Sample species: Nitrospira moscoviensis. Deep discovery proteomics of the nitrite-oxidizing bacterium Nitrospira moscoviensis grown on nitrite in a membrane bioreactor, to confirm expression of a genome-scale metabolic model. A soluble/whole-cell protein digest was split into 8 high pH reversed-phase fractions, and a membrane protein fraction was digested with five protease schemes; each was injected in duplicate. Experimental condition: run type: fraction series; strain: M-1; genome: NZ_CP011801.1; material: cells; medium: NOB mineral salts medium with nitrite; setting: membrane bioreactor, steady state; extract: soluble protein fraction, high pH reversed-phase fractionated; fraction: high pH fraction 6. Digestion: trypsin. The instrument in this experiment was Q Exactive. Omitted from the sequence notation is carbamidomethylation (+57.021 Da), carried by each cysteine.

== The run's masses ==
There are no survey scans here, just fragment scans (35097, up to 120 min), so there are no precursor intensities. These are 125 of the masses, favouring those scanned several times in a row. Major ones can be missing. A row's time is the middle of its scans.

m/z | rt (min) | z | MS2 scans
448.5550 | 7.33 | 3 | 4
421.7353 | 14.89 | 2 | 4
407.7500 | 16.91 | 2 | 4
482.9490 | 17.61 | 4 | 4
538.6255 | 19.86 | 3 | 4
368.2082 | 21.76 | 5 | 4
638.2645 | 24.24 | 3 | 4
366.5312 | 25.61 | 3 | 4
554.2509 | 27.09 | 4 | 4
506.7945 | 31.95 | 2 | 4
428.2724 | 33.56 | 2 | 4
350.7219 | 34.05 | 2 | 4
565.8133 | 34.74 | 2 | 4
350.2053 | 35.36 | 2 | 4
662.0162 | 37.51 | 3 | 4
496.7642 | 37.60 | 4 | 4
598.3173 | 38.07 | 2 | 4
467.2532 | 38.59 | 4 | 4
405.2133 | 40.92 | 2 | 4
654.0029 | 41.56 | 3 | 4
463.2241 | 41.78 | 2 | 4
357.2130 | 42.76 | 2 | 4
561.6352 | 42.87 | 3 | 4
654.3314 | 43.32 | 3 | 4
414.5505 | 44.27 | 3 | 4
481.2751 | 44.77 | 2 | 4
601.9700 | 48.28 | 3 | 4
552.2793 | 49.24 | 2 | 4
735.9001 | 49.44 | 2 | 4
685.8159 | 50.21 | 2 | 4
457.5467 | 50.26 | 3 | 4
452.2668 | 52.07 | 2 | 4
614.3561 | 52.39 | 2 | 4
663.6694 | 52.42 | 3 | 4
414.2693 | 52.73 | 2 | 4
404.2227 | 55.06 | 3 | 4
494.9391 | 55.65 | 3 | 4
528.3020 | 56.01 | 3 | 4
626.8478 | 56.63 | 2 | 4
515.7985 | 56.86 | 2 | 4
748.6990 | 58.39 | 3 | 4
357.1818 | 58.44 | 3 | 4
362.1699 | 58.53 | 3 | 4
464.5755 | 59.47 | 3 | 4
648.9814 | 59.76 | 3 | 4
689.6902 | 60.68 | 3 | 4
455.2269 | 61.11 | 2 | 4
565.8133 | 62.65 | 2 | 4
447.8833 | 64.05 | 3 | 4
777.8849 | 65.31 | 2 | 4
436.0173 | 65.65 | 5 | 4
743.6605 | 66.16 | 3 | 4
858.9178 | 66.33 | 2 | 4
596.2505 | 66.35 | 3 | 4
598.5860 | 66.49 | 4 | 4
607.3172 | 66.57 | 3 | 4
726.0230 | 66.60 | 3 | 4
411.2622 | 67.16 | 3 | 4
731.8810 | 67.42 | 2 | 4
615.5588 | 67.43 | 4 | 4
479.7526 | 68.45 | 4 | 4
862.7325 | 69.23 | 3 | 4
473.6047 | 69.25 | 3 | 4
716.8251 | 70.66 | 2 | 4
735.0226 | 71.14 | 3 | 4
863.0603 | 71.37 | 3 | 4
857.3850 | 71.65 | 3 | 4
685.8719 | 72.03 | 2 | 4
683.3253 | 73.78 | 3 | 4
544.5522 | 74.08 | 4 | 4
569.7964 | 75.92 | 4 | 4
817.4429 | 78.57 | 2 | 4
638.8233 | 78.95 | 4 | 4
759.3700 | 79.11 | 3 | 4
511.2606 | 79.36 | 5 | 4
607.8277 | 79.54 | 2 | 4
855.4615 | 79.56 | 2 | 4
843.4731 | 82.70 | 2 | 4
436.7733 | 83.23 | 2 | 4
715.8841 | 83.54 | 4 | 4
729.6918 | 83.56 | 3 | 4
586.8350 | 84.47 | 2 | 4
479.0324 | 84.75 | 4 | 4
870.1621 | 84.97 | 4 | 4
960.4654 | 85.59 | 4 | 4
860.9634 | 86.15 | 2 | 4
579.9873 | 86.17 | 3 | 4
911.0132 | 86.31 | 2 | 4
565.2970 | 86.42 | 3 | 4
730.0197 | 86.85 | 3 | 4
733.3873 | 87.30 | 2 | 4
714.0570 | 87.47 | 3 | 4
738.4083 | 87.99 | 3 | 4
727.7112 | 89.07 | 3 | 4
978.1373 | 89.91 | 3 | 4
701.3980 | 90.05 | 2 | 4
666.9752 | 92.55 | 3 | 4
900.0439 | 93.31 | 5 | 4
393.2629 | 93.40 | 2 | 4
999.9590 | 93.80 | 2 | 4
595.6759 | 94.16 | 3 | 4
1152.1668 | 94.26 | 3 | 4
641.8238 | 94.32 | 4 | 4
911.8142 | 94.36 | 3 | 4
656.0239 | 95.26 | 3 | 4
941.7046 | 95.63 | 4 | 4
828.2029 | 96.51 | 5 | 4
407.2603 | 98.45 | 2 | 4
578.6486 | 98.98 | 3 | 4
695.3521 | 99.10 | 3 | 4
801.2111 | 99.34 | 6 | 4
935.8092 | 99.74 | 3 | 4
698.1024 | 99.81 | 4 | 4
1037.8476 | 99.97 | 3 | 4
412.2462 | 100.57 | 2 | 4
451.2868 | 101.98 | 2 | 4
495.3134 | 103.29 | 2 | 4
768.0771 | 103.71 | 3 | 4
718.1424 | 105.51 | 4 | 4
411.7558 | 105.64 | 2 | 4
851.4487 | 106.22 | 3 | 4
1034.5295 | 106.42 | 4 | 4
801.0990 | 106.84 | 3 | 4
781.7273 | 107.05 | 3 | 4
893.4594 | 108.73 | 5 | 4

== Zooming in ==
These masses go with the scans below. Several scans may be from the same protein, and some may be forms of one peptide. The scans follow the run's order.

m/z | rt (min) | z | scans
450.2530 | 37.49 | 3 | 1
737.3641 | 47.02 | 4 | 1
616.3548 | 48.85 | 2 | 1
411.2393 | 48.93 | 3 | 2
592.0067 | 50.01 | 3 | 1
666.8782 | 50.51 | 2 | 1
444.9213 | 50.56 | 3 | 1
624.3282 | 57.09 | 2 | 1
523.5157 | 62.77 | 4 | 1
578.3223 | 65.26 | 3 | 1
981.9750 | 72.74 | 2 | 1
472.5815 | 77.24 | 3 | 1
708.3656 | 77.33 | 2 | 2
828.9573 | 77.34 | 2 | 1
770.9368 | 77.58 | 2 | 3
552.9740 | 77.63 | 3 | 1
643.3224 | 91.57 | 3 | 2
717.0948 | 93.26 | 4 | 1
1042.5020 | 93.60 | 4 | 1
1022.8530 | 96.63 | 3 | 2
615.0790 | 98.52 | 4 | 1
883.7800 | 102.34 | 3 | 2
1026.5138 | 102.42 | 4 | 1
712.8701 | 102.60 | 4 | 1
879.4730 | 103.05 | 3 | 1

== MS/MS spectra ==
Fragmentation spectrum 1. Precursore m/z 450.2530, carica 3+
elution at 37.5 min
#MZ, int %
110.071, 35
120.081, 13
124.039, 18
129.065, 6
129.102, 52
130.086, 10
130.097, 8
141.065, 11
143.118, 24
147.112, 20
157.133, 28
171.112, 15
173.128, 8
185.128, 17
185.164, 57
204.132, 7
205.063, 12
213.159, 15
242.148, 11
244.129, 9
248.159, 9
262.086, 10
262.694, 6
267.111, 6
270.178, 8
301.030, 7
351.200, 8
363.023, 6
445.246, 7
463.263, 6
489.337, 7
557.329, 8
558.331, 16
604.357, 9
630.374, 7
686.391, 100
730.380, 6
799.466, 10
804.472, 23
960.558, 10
Ranked matches:
* LAGM(+15.99)GVSIDKLTK [0.99]
From: Adenosylhomocysteinase (ahcY, A0A0K2G8F8)
Annotated peaks: 147.112 = y1; 248.159 = y2; 489.337 = y4; 604.357 = y5; 804.472 = y7; 960.558 = y9; 185.128 = b2; 242.148 = b3; 129.102 = y1-H2O; 130.086 = y1-NH3; 157.133 = a2; 244.129 = int GVS; 262.086 = int GM(+15.99)G
Likely interfering peptide: VLGALNVGR/2 at m/z 449.78, with 213.159 = b2; 270.178 = b3; 445.246 = y4; 558.331 = y5; 686.391 = y7

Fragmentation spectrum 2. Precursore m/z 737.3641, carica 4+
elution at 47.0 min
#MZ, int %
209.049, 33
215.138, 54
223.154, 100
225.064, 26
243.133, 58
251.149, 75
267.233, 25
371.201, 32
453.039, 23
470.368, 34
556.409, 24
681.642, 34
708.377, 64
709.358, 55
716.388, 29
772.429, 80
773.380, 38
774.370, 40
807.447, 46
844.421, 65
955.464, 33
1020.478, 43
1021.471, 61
Ranked matches:
* HIESAIGHRPHVTMDDGADVVSHLHSK with an M+1 precursor [0.60]
From: Adenosylhomocysteinase (ahcY, A0A0K2G8F8), if the peptide is right
Annotated peaks: 371.201 = y3; 807.447 = y7; 251.149 = b2; 708.377 = b7; 1020.478 = b19^2; 223.154 = a2

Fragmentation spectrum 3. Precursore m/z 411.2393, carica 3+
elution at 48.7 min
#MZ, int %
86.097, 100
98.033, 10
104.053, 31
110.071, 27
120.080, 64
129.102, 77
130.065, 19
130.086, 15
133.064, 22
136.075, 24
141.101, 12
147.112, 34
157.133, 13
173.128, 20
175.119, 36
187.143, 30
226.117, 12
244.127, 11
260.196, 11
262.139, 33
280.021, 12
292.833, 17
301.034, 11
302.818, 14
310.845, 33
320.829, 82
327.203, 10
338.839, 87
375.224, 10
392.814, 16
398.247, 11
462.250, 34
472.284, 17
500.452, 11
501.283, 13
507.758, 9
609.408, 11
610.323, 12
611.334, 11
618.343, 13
Ranked matches:
* LKLAGMGVSIDK [0.90]
From: Adenosylhomocysteinase (ahcY, A0A0K2G8F8)
Annotated peaks: 147.112 = y1; 262.139 = y2; 375.224 = y3; 462.250 = y4; 618.343 = y6; 129.102 = y1-H2O; 130.086 = y1-NH3; 244.127 = y2-H2O; 86.097 = imm L/I; 104.053 = imm M

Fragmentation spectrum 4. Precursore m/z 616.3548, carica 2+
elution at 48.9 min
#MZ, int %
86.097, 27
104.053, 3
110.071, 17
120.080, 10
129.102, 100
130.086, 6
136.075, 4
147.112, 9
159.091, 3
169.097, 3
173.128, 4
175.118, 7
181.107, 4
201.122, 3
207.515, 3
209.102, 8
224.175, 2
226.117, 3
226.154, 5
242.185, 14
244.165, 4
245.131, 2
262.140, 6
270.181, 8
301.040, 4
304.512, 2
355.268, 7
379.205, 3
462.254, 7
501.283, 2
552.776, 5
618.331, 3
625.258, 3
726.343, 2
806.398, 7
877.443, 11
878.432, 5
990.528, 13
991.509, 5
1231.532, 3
Same neutral mass as scan 3, in a different charge state and at about the same time. Shared peaks include that scan's y1, y2, y4 and y6.
Ranked matches:
* LKLAGMGVSIDK [0.99]
From: Adenosylhomocysteinase (ahcY, A0A0K2G8F8)
Annotated peaks: 147.112 = y1; 262.140 = y2; 462.254 = y4; 618.331 = y6; 806.398 = y8; 877.443 = y9; 990.528 = y10; 242.185 = b2; 355.268 = b3; 129.102 = y1-H2O; 130.086 = y1-NH3; 224.175 = b2-H2O; 86.097 = imm L/I; 104.053 = imm M

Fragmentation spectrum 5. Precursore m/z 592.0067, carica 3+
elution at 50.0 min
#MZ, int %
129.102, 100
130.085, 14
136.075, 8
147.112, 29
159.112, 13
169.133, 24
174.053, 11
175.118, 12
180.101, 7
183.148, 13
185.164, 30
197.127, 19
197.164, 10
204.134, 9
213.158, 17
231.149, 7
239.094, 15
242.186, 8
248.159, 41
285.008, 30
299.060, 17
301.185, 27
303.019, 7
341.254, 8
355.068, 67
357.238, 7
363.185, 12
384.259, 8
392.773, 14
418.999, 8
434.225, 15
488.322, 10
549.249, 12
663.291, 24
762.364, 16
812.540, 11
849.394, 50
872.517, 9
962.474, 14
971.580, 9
Ranked matches:
* KVLKFPVISVNDADTK [0.98]
From: Adenosylhomocysteinase (ahcY, A0A0K2G8F8)
Annotated peaks: 147.112 = y1; 248.159 = y2; 363.185 = y3; 434.225 = y4; 549.249 = y5; 663.291 = y6; 762.364 = y7; 849.394 = y8; 962.474 = y9; 341.254 = b3; 357.238 = b6^2; 812.540 = b7; 129.102 = y1-H2O; 130.085 = y1-NH3; 488.322 = int VLKF

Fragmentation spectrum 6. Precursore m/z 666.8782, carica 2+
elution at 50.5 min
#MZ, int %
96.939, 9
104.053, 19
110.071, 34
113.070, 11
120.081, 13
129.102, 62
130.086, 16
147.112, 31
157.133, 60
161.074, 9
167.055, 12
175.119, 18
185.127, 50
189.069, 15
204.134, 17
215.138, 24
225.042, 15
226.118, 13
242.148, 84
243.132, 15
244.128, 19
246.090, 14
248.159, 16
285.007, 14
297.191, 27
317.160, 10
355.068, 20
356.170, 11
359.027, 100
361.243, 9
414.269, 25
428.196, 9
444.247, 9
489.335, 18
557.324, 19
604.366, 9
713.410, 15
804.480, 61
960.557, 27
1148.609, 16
Relative to scan 1, this peptide measures about 16.00 Da lighter. The peaks in common include scan 1's b2, b3, y1, y2, y4, y5 and y7.
Ranked matches:
* LAGMGVSIDKLTK [0.99]
From: Adenosylhomocysteinase (ahcY, A0A0K2G8F8)
Annotated peaks: 147.112 = y1; 248.159 = y2; 361.243 = y3; 489.335 = y4; 604.366 = y5; 804.480 = y7; 185.127 = b2; 242.148 = b3; 129.102 = y1-H2O; 130.086 = y1-NH3; 157.133 = a2; 161.074 = int GM-CO; 189.069 = int GM; 215.138 = int LT; 244.128 = int DK; 246.090 = int GMG; 444.247 = int SIDK; 104.053 = imm M

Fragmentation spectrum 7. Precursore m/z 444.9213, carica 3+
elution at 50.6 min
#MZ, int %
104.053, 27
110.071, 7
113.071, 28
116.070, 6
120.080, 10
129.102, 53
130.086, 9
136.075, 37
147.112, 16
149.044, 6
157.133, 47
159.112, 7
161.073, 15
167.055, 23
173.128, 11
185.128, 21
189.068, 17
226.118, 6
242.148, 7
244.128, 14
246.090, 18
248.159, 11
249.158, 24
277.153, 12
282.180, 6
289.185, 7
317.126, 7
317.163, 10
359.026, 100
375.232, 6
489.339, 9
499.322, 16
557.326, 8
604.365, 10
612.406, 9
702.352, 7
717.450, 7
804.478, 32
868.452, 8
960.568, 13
The same neutral mass as scan 6, in a different charge state and at about the same time. The peaks in common include that scan's b2, b3, y1, y2, y4, y5 and y7.
Ranked matches:
* LAGMGVSIDKLTK [0.99]
From: Adenosylhomocysteinase (ahcY, A0A0K2G8F8)
Annotated peaks: 147.112 = y1; 248.159 = y2; 489.339 = y4; 604.365 = y5; 717.450 = y6; 804.478 = y7; 960.568 = y9; 185.128 = b2; 242.148 = b3; 129.102 = y1-H2O; 130.086 = y1-NH3; 116.070 = y2-NH3^2; 157.133 = a2; 226.118 = int GVS-H2O; 244.128 = int GVS; 246.090 = int GMG; 317.126 = int AGMG; 104.053 = imm M

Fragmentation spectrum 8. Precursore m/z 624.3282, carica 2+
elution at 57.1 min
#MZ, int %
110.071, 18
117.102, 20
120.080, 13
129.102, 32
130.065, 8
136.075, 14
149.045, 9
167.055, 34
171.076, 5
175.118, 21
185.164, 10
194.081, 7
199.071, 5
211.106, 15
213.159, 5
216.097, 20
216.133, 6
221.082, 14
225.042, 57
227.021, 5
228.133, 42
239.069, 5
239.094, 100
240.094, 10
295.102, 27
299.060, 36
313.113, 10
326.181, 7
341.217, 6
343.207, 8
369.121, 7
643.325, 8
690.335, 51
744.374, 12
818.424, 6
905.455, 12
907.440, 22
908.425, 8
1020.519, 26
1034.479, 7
Ranked matches:
* VQLYTWNPAR [0.99]
From: HEPN domain-containing protein (NITMOv2_1730, A0A0K2GB27)
Annotated peaks: 175.118 = y1; 343.207 = y3; 643.325 = y5; 744.374 = y6; 907.440 = y7; 1020.519 = y8; 228.133 = b2; 341.217 = b3; 905.455 = b7; 326.181 = y3-NH3; 211.106 = b2-NH3; 136.075 = imm Y

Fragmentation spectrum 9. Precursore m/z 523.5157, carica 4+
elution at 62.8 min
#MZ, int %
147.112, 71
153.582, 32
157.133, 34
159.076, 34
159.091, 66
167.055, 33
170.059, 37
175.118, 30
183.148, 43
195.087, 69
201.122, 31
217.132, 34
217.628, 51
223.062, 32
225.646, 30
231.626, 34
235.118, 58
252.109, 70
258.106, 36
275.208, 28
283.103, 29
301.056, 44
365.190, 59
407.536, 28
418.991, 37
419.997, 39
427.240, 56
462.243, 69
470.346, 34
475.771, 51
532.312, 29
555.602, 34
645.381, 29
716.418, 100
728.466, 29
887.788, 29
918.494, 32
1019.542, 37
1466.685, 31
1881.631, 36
Ranked matches:
* GHGIPFQGNYTSWLEQKK with an M+1 precursor [0.99]
From: Energy-dependent translational throttle protein EttA (yjjK, A0A0K2GK24)
Annotated peaks: 147.112 = y1; 275.208 = y2; 532.312 = y4; 645.381 = y5; 918.494 = y7; 1019.542 = y8; 195.087 = b2; 252.109 = b3; 365.190 = b4; 462.243 = b5; 231.626 = b5^2; 159.091 = imm W

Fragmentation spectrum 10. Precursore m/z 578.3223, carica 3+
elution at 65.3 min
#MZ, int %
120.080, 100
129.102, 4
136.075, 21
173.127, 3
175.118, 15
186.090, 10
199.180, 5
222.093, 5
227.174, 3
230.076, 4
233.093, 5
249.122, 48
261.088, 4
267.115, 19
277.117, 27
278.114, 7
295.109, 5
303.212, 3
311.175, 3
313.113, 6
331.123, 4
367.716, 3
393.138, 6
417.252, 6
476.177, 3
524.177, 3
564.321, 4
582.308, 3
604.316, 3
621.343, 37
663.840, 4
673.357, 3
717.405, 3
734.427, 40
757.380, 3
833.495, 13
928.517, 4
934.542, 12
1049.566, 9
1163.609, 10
Ranked matches:
* ATNDKQVIFSLVNVGK [0.60]
From: Energy-dependent translational throttle protein EttA (yjjK, A0A0K2GK24), if the peptide is right
Annotated peaks: 417.252 = y4; 757.380 = b7; 129.102 = y1-H2O; 313.113 = int TND-H2O; 331.123 = int TND; 120.080 = imm F

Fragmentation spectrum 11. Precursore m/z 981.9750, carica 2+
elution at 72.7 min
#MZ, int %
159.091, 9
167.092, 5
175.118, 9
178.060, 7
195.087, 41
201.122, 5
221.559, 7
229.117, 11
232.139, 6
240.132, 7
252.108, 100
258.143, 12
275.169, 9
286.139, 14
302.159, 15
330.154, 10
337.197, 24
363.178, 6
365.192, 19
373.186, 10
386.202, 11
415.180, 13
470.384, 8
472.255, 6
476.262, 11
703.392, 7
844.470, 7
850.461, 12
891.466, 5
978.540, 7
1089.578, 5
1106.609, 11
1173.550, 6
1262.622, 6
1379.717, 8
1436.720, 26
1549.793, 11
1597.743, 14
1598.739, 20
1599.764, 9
Ranked matches:
* GHGIPFQGNYTSWLEQK with an M+1 precursor [0.85]
From: Energy-dependent translational throttle protein EttA (yjjK, A0A0K2GK24)
Annotated peaks: 275.169 = y2; 891.466 = y7; 1597.743 = y13; 195.087 = b2; 252.108 = b3; 365.192 = b4; 258.143 = y2-NH3; 386.202 = y3-H2O; 167.092 = a2; 337.197 = a4; 373.186 = int PFQ; 159.091 = imm W; 1598.739 = y13 13C

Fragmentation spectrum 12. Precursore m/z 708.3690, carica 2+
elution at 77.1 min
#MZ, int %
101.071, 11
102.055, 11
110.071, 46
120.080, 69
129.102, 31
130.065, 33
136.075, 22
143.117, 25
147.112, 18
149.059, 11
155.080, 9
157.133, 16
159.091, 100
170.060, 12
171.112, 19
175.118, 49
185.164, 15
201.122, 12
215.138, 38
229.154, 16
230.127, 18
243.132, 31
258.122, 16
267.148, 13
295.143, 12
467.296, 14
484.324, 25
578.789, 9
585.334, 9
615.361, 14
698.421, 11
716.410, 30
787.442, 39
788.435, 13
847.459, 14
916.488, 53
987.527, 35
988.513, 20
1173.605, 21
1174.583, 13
Ranked matches:
* IEWAEATMPVLR [0.99]
From: Adenosylhomocysteinase (ahcY, A0A0K2G8F8)
Annotated peaks: 175.118 = y1; 484.324 = y4; 615.361 = y5; 716.410 = y6; 787.442 = y7; 916.488 = y8; 987.527 = y9; 1173.605 = y10; 243.132 = b2; 467.296 = y4-NH3; 578.789 = y10-NH3^2; 215.138 = a2; 230.127 = int WA-CO; 258.122 = int WA; 102.055 = imm E; 159.091 = imm W

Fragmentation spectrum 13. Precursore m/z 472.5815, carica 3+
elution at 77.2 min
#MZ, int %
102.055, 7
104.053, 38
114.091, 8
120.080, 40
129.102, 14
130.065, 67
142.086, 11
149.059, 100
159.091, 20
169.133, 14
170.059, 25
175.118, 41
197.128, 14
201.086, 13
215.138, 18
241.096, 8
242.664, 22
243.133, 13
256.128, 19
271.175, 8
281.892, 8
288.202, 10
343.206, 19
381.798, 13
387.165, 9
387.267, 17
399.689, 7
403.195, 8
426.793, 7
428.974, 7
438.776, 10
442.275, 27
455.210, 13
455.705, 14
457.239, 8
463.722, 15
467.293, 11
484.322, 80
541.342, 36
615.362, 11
The same neutral mass as scan 12, at another charge and at about the same time. The peaks in common include that scan's b2, y1, y4 and y5.
Ranked matches:
* IEWAEATMPVLR [0.99]
From: Adenosylhomocysteinase (ahcY, A0A0K2G8F8)
Annotated peaks: 175.118 = y1; 288.202 = y2; 387.267 = y3; 484.322 = y4; 242.664 = y4^2; 615.362 = y5; 243.133 = b2; 271.175 = y2-NH3; 467.293 = y4-NH3; 215.138 = a2; 387.165 = int EWA; 102.055 = imm E; 104.053 = imm M; 159.091 = imm W

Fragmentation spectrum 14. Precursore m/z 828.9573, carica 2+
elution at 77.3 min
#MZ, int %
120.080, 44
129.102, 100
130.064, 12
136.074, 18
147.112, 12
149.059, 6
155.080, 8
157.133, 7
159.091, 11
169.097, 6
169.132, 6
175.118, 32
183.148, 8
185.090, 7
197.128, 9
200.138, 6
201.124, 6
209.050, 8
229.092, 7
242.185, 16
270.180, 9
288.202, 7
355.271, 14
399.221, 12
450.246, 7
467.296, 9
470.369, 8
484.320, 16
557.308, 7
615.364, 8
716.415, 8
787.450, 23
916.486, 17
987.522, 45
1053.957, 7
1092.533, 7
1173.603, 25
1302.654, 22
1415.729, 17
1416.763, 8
Relative to scan 12, the neutral mass is about 241.18 Da heavier. Shared peaks include that scan's y1, y5, y6, y7, y8 and y9. Shifted by that mass: that scan's b2 to 484.320 (b4 here).
Ranked matches:
* LKIEWAEATMPVLR [0.99]
From: Adenosylhomocysteinase (ahcY, A0A0K2G8F8)
Annotated peaks: 175.118 = y1; 288.202 = y2; 615.364 = y5; 716.415 = y6; 787.450 = y7; 916.486 = y8; 987.522 = y9; 1302.654 = y11; 1415.729 = y12; 242.185 = b2; 355.271 = b3; 484.320 = b4; 1173.603 = b10; 467.296 = y4-NH3; 169.132 = int PV-CO; 197.128 = int PV; 557.308 = int KIEW; 159.091 = imm W

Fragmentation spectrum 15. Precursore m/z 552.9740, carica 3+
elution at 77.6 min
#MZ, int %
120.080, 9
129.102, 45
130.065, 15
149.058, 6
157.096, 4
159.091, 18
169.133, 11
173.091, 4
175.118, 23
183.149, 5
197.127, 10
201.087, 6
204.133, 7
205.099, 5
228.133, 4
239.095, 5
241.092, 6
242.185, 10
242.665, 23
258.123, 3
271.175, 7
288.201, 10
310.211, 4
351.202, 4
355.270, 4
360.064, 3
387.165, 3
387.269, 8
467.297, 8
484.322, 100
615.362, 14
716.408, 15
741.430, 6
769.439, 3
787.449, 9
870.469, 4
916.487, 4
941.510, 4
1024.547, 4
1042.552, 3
The same neutral mass as scan 14, in a different charge state and at about the same time. Recurring here: that scan's b2, b3, y1, y2, y5, y6, y7 and y8.
Ranked matches:
* LKIEWAEATMPVLR [0.98]
From: Adenosylhomocysteinase (ahcY, A0A0K2G8F8)
Annotated peaks: 175.118 = y1; 288.201 = y2; 387.269 = y3; 615.362 = y5; 716.408 = y6; 787.449 = y7; 916.487 = y8; 242.185 = b2; 355.270 = b3; 741.430 = b6; 870.469 = b7; 941.510 = b8; 1042.552 = b9; 271.175 = y2-NH3; 467.297 = y4-NH3; 769.439 = y7-H2O; 169.133 = b3-H2O^2; 1024.547 = b9-H2O; 173.091 = int AT; 197.127 = int PV; 201.087 = int AE; 258.123 = int WA; 310.211 = int PVL; 387.165 = int EWA; 159.091 = imm W

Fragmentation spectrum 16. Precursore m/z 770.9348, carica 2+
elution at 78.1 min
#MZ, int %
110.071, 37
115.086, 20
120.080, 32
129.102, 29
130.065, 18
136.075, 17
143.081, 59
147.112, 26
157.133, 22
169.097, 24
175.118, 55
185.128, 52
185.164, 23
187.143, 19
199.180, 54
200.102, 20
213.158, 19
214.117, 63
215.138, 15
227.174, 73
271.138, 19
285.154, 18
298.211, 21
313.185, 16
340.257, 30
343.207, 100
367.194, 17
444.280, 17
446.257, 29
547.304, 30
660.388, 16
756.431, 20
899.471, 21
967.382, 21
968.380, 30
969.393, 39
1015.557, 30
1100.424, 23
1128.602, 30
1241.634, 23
Ranked matches:
* AAAAQLVQQLTGLEK [0.99]
From: Putative Response regulator (NITMOv2_1850, A0A0K2GBE2)
Annotated peaks: 147.112 = y1; 446.257 = y4; 547.304 = y5; 660.388 = y6; 143.081 = b2; 214.117 = b3; 285.154 = b4; 129.102 = y1-H2O; 899.471 = y8-NH3; 115.086 = a2; 271.138 = int AAQ; 313.185 = int AQL

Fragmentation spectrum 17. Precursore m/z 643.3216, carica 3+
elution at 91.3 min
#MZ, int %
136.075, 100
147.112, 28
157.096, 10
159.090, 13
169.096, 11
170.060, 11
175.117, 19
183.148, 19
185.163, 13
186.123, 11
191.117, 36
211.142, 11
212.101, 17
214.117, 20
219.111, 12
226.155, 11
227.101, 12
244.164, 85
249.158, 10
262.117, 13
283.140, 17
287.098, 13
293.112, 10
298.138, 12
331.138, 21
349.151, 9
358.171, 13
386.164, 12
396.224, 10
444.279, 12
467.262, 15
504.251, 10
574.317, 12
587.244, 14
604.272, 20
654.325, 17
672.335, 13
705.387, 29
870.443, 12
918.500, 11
Ranked matches:
* AFGDNVLYENVNFSLPK with an M+1 precursor [0.90]
From: Energy-dependent translational throttle protein EttA (yjjK, A0A0K2GK24)
Annotated peaks: 147.112 = y1; 244.164 = y2; 444.279 = y4; 705.387 = y6; 918.500 = y8; 219.111 = b2; 604.272 = b6; 226.155 = y2-H2O; 574.317 = y5-NH3; 587.244 = b6-NH3; 191.117 = a2; 183.148 = int LP-CO; 186.123 = int NV-CO; 211.142 = int LP; 214.117 = int NV; 262.117 = int NF; 287.098 = int GDN; 293.112 = int YE; 331.138 = int NFS-H2O; 349.151 = int NFS; 386.164 = int GDNV; 136.075 = imm Y

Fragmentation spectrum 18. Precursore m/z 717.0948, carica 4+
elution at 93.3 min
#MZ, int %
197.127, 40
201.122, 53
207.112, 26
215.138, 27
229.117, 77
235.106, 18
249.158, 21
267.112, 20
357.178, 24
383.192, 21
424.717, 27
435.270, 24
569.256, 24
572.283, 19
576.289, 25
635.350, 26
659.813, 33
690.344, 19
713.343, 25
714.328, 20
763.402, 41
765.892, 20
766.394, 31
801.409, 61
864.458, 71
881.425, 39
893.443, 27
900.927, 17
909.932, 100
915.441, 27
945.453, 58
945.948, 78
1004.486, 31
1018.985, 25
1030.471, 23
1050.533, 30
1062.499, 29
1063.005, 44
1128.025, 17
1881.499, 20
Ranked matches:
* ALEEGLESFAGCAVISSHDRWFLDR [0.90]
From: Energy-dependent translational throttle protein EttA (yjjK, A0A0K2GK24)
Annotated peaks: 659.813 = y10^2; 765.892 = y12^2; 801.409 = y13^2; 881.425 = y14^2; 909.932 = y15^2; 945.453 = y16^2; 1018.985 = y17^2; 1062.499 = y18^2; 900.927 = y15-H2O^2; 766.394 = y12^2 13C; 945.948 = y16^2 13C; 1063.005 = y18^2 13C

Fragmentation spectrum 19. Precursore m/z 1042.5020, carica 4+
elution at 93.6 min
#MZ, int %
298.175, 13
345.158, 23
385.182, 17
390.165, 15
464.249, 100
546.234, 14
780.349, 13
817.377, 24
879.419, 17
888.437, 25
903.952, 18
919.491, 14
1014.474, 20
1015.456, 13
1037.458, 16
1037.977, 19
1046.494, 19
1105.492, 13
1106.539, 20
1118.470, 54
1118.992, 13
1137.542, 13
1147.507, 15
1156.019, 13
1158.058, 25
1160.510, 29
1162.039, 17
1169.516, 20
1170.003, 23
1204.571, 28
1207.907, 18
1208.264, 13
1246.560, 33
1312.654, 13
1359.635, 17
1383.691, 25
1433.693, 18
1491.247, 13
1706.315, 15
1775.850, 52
Ranked matches:
* LCASNPLSTQDDVAAALVQ(+0.98)HEGIPTFAIKGEDNTTYYR [0.65]
* LCASNPLSTQDDVAAALVQHEGIPTFAIKGEDNTTYYR with an M+1 precursor [0.10]
* LCASNPLSTQ(+0.98)DDVAAALVQHEGIPTFAIKGEDNTTYYR [0.05]
From: Adenosylhomocysteinase (ahcY, A0A0K2G8F8), if the peptide is right
Annotated peaks for the leading candidate: 817.377 = y6; 1118.470 = y9; 1246.560 = y10; 1359.635 = y11; 1775.850 = y15; 888.437 = y15^2; 1106.539 = y19^2; 1312.654 = y23^2; 1383.691 = y25^2; 1706.315 = y31^2; 1207.907 = y33^3; 345.158 = b3; 546.234 = b5; 879.419 = y15-H2O^2; 1162.039 = y20-H2O^2; 1169.516 = b11-H2O; 1037.977 = b20-H2O^2; 298.175 = int PLS

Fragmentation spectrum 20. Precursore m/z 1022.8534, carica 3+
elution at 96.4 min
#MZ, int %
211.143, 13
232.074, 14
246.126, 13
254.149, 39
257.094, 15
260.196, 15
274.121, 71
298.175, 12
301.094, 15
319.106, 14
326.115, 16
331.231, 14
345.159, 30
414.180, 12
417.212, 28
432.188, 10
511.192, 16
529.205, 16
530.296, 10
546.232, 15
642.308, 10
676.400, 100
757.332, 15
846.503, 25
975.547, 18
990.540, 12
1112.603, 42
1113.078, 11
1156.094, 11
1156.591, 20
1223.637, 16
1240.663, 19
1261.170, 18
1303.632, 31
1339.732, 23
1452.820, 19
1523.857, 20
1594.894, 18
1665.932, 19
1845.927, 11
Ranked matches:
* LCASNPLSTQDDVAAALVQHEGIPTFAIK [0.99]
From: Adenosylhomocysteinase (ahcY, A0A0K2G8F8)
Annotated peaks: 260.196 = y2; 331.231 = y3; 676.400 = y6; 846.503 = y8; 975.547 = y9; 1112.603 = y10; 1240.663 = y11; 1339.732 = y12; 1452.820 = y13; 1523.857 = y14; 1594.894 = y15; 1665.932 = y16; 1156.094 = y22^2; 1261.170 = y24^2; 274.121 = b2; 345.159 = b3; 432.188 = b4; 546.232 = b5; 1223.637 = y11-NH3; 414.180 = b4-H2O; 529.205 = b5-NH3; 246.126 = a2; 211.143 = int PL; 232.074 = int CA; 298.175 = int PLS; 301.094 = int CAS-H2O; 319.106 = int CAS; 417.212 = int PTFA; 530.296 = int PTFAI; 642.308 = int PLSTQD; 1156.591 = y22^2 13C

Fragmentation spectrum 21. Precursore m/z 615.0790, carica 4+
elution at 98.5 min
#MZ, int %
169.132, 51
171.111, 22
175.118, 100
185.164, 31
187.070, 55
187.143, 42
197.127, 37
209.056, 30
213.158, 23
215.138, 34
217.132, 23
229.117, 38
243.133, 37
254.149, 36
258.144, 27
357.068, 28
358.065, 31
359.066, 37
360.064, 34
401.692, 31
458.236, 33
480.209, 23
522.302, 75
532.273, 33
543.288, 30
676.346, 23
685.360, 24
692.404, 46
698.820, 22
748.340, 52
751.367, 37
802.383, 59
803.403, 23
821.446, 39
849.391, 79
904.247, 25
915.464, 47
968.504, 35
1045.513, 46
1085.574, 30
Ranked matches:
* DVHHALEILGLTLPVTSEDLER [0.90]
From: HEPN domain-containing protein (NITMOv2_1730, A0A0K2GB27)
Annotated peaks: 175.118 = y1; 532.273 = y4; 748.340 = y6; 849.391 = y7; 1045.513 = y9; 802.383 = b7; 401.692 = b7^2; 915.464 = b8; 458.236 = b8^2; 1085.574 = b10; 543.288 = b10^2

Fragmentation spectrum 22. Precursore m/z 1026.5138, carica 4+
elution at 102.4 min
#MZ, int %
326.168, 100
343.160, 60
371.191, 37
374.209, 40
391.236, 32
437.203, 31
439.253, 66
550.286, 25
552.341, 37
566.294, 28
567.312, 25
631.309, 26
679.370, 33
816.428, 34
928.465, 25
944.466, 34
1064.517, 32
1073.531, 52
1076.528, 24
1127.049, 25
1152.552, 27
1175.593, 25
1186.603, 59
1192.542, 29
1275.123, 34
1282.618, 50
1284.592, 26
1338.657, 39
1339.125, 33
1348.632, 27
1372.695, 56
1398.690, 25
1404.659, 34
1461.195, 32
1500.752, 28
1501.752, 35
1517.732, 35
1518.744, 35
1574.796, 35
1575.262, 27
Ranked matches:
* LM(+15.99)IQEPDILLLDEPTNHLDAESVQWLEQHLQQYK [0.90]
From: Energy-dependent translational throttle protein EttA (yjjK, A0A0K2GK24)
Annotated peaks: 566.294 = y4; 679.370 = y5; 816.428 = y6; 1073.531 = y8; 1186.603 = y9; 1372.695 = y10; 1500.752 = y11; 1282.618 = y21^2; 1404.659 = y23^2; 1461.195 = y24^2; 1517.732 = y25^2; 374.209 = b3; 631.309 = b5; 567.312 = b5-CH4SO; 326.168 = int PDI; 371.191 = int IQE; 439.253 = int PDIL; 1501.752 = y11 13C

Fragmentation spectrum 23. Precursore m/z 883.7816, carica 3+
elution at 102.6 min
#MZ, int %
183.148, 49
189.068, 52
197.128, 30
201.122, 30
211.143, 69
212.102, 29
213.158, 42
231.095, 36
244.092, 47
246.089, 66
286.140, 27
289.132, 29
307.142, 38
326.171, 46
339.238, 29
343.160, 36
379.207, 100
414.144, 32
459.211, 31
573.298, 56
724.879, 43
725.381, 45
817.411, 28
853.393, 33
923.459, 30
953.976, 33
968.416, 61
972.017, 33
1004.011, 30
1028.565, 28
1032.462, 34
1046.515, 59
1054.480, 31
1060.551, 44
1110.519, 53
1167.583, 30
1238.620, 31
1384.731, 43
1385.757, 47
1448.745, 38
Ranked matches:
* GMGADVIVTEIDPLKGLEAVM(+15.99)DGFR [0.90]
From: Adenosylhomocysteinase (ahcY, A0A0K2G8F8)
Annotated peaks: 379.207 = y3; 1110.519 = y10; 1238.620 = y11; 1448.745 = y13; 724.879 = y13^2; 953.976 = y17^2; 189.068 = b2; 246.089 = b3; 1046.515 = y10-CH4SO; 414.144 = b5-H2O; 244.092 = int GAD; 286.140 = int ADV; 326.171 = int IDP; 339.238 = int PLK; 343.160 = int GADV; 725.381 = y13^2 13C

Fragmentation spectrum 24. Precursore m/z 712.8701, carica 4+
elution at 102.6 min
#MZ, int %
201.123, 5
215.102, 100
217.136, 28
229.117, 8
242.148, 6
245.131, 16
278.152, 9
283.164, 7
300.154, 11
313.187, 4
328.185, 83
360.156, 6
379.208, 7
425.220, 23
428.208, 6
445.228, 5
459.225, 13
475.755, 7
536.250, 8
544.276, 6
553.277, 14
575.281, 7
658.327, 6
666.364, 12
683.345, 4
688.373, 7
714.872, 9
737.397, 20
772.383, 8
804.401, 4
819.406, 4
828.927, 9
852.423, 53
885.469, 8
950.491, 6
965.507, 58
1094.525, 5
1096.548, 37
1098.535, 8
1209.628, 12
Ranked matches:
* AKGM(+15.99)GADVIVTEIDPLKGLEAVMDGFR [0.25]
* AKGMGADVIVTEIDPLKGLEAVM(+15.99)DGFR [0.10]
* TFSLTFSSLSAGLACKDLVCTVTELK [0.10]
From: Adenosylhomocysteinase (ahcY, A0A0K2G8F8), if the peptide is right
Annotated peaks for the leading candidate: 379.208 = y3; 1094.525 = y10
Likely interfering peptide: DVLMIDALQFMK/2 at m/z 712.37, with 215.102 = b2; 278.152 = y2; 328.185 = b3; 425.220 = y3; 459.225 = b4; 553.277 = y4; 666.364 = y5; 737.397 = y6; 852.423 = y7; 965.507 = y8; 1096.548 = y9

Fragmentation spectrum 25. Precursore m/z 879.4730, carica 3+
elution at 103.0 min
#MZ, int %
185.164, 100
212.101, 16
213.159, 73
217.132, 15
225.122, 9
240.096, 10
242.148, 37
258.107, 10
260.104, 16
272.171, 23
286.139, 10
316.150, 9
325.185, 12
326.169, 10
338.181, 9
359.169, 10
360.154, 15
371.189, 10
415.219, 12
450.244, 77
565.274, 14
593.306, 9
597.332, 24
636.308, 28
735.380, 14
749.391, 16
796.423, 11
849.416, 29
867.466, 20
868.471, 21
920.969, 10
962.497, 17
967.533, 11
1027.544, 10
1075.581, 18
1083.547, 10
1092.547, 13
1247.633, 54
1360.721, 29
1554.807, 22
Ranked matches:
* VILQETLEGVGHLGDLINVADGFAR [0.99]
From: Large ribosomal subunit protein bL9 (rplI, A0A0K2G6G8)
Annotated peaks: 450.244 = y4; 565.274 = y5; 636.308 = y6; 735.380 = y7; 849.416 = y8; 962.497 = y9; 1075.581 = y10; 1247.633 = y12; 1360.721 = y13; 749.391 = y14^2; 1554.807 = y15; 1027.544 = y20^2; 213.159 = b2; 1083.547 = y21-NH3^2; 185.164 = a2; 240.096 = int QE-H2O; 242.148 = int LQ; 258.107 = int QE; 286.139 = int EGV; 371.189 = int LQE

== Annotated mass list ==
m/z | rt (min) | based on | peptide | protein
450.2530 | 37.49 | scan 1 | LAGM(+15.99)GVSIDKLTK | ahcY
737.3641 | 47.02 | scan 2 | HIESAIGHRPHVTMDDGADVVSHLHSK with an M+1 precursor (uncertain) | ahcY, if the peptide is right
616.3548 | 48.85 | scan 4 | LKLAGMGVSIDK | ahcY
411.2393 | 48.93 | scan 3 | LKLAGMGVSIDK | ahcY
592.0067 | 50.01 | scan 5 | KVLKFPVISVNDADTK | ahcY
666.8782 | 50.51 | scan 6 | LAGMGVSIDKLTK | ahcY
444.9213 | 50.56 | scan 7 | LAGMGVSIDKLTK | ahcY
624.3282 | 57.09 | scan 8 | VQLYTWNPAR | HEPN domain-containing protein (A0A0K2GB27)
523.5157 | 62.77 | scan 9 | GHGIPFQGNYTSWLEQKK with an M+1 precursor | yjjK
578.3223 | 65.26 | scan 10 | ATNDKQVIFSLVNVGK (uncertain) | yjjK, if the peptide is right
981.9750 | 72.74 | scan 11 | GHGIPFQGNYTSWLEQK with an M+1 precursor | yjjK
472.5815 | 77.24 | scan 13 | IEWAEATMPVLR | ahcY
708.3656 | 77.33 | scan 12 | IEWAEATMPVLR | ahcY
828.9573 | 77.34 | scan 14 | LKIEWAEATMPVLR | ahcY
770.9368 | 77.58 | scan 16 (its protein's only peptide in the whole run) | AAAAQLVQQLTGLEK | Putative Response regulator (A0A0K2GBE2) (rests on one peptide)
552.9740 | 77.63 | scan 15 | LKIEWAEATMPVLR | ahcY
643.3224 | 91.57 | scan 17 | AFGDNVLYENVNFSLPK with an M+1 precursor | yjjK
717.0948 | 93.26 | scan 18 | ALEEGLESFAGCAVISSHDRWFLDR | yjjK
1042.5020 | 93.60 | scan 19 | LCASNPLSTQDDVAAALVQ(+0.98)HEGIPTFAIKGEDNTTYYR (uncertain) | ahcY, if the peptide is right
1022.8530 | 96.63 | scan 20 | LCASNPLSTQDDVAAALVQHEGIPTFAIK | ahcY
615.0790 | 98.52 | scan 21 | DVHHALEILGLTLPVTSEDLER | HEPN domain-containing protein (A0A0K2GB27)
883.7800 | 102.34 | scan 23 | GMGADVIVTEIDPLKGLEAVM(+15.99)DGFR | ahcY
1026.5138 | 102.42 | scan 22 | LM(+15.99)IQEPDILLLDEPTNHLDAESVQWLEQHLQQYK | yjjK
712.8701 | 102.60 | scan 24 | AKGM(+15.99)GADVIVTEIDPLKGLEAVMDGFR (only a guess) | ahcY, if the peptide is right
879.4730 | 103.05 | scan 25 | VILQETLEGVGHLGDLINVADGFAR | rplI

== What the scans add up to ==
- Scans 1, 3, 4, 5, 6, 7, 12, 13, 14, 15, 20 and 23: 7 peptides of Adenosylhomocysteinase (ahcY, A0A0K2G8F8). These scans cover residues 16-29, 72-100, 165-180, 228-252 and 391-405 of its 418 residues. Scans 2, 19 and 24 may belong here too.
- Scans 8 and 21: 2 peptides of HEPN domain-containing protein (NITMOv2_1730, A0A0K2GB27). These scans cover residues 9-30 and 34-43 of its 85 residues.
- Scans 9, 11, 17, 18 and 22: 5 peptides of Energy-dependent translational throttle protein EttA (yjjK, A0A0K2GK24). These scans cover residues 181-214, 240-257, 337-353 and 486-510 of its 560 residues. Scan 10 may belong here too.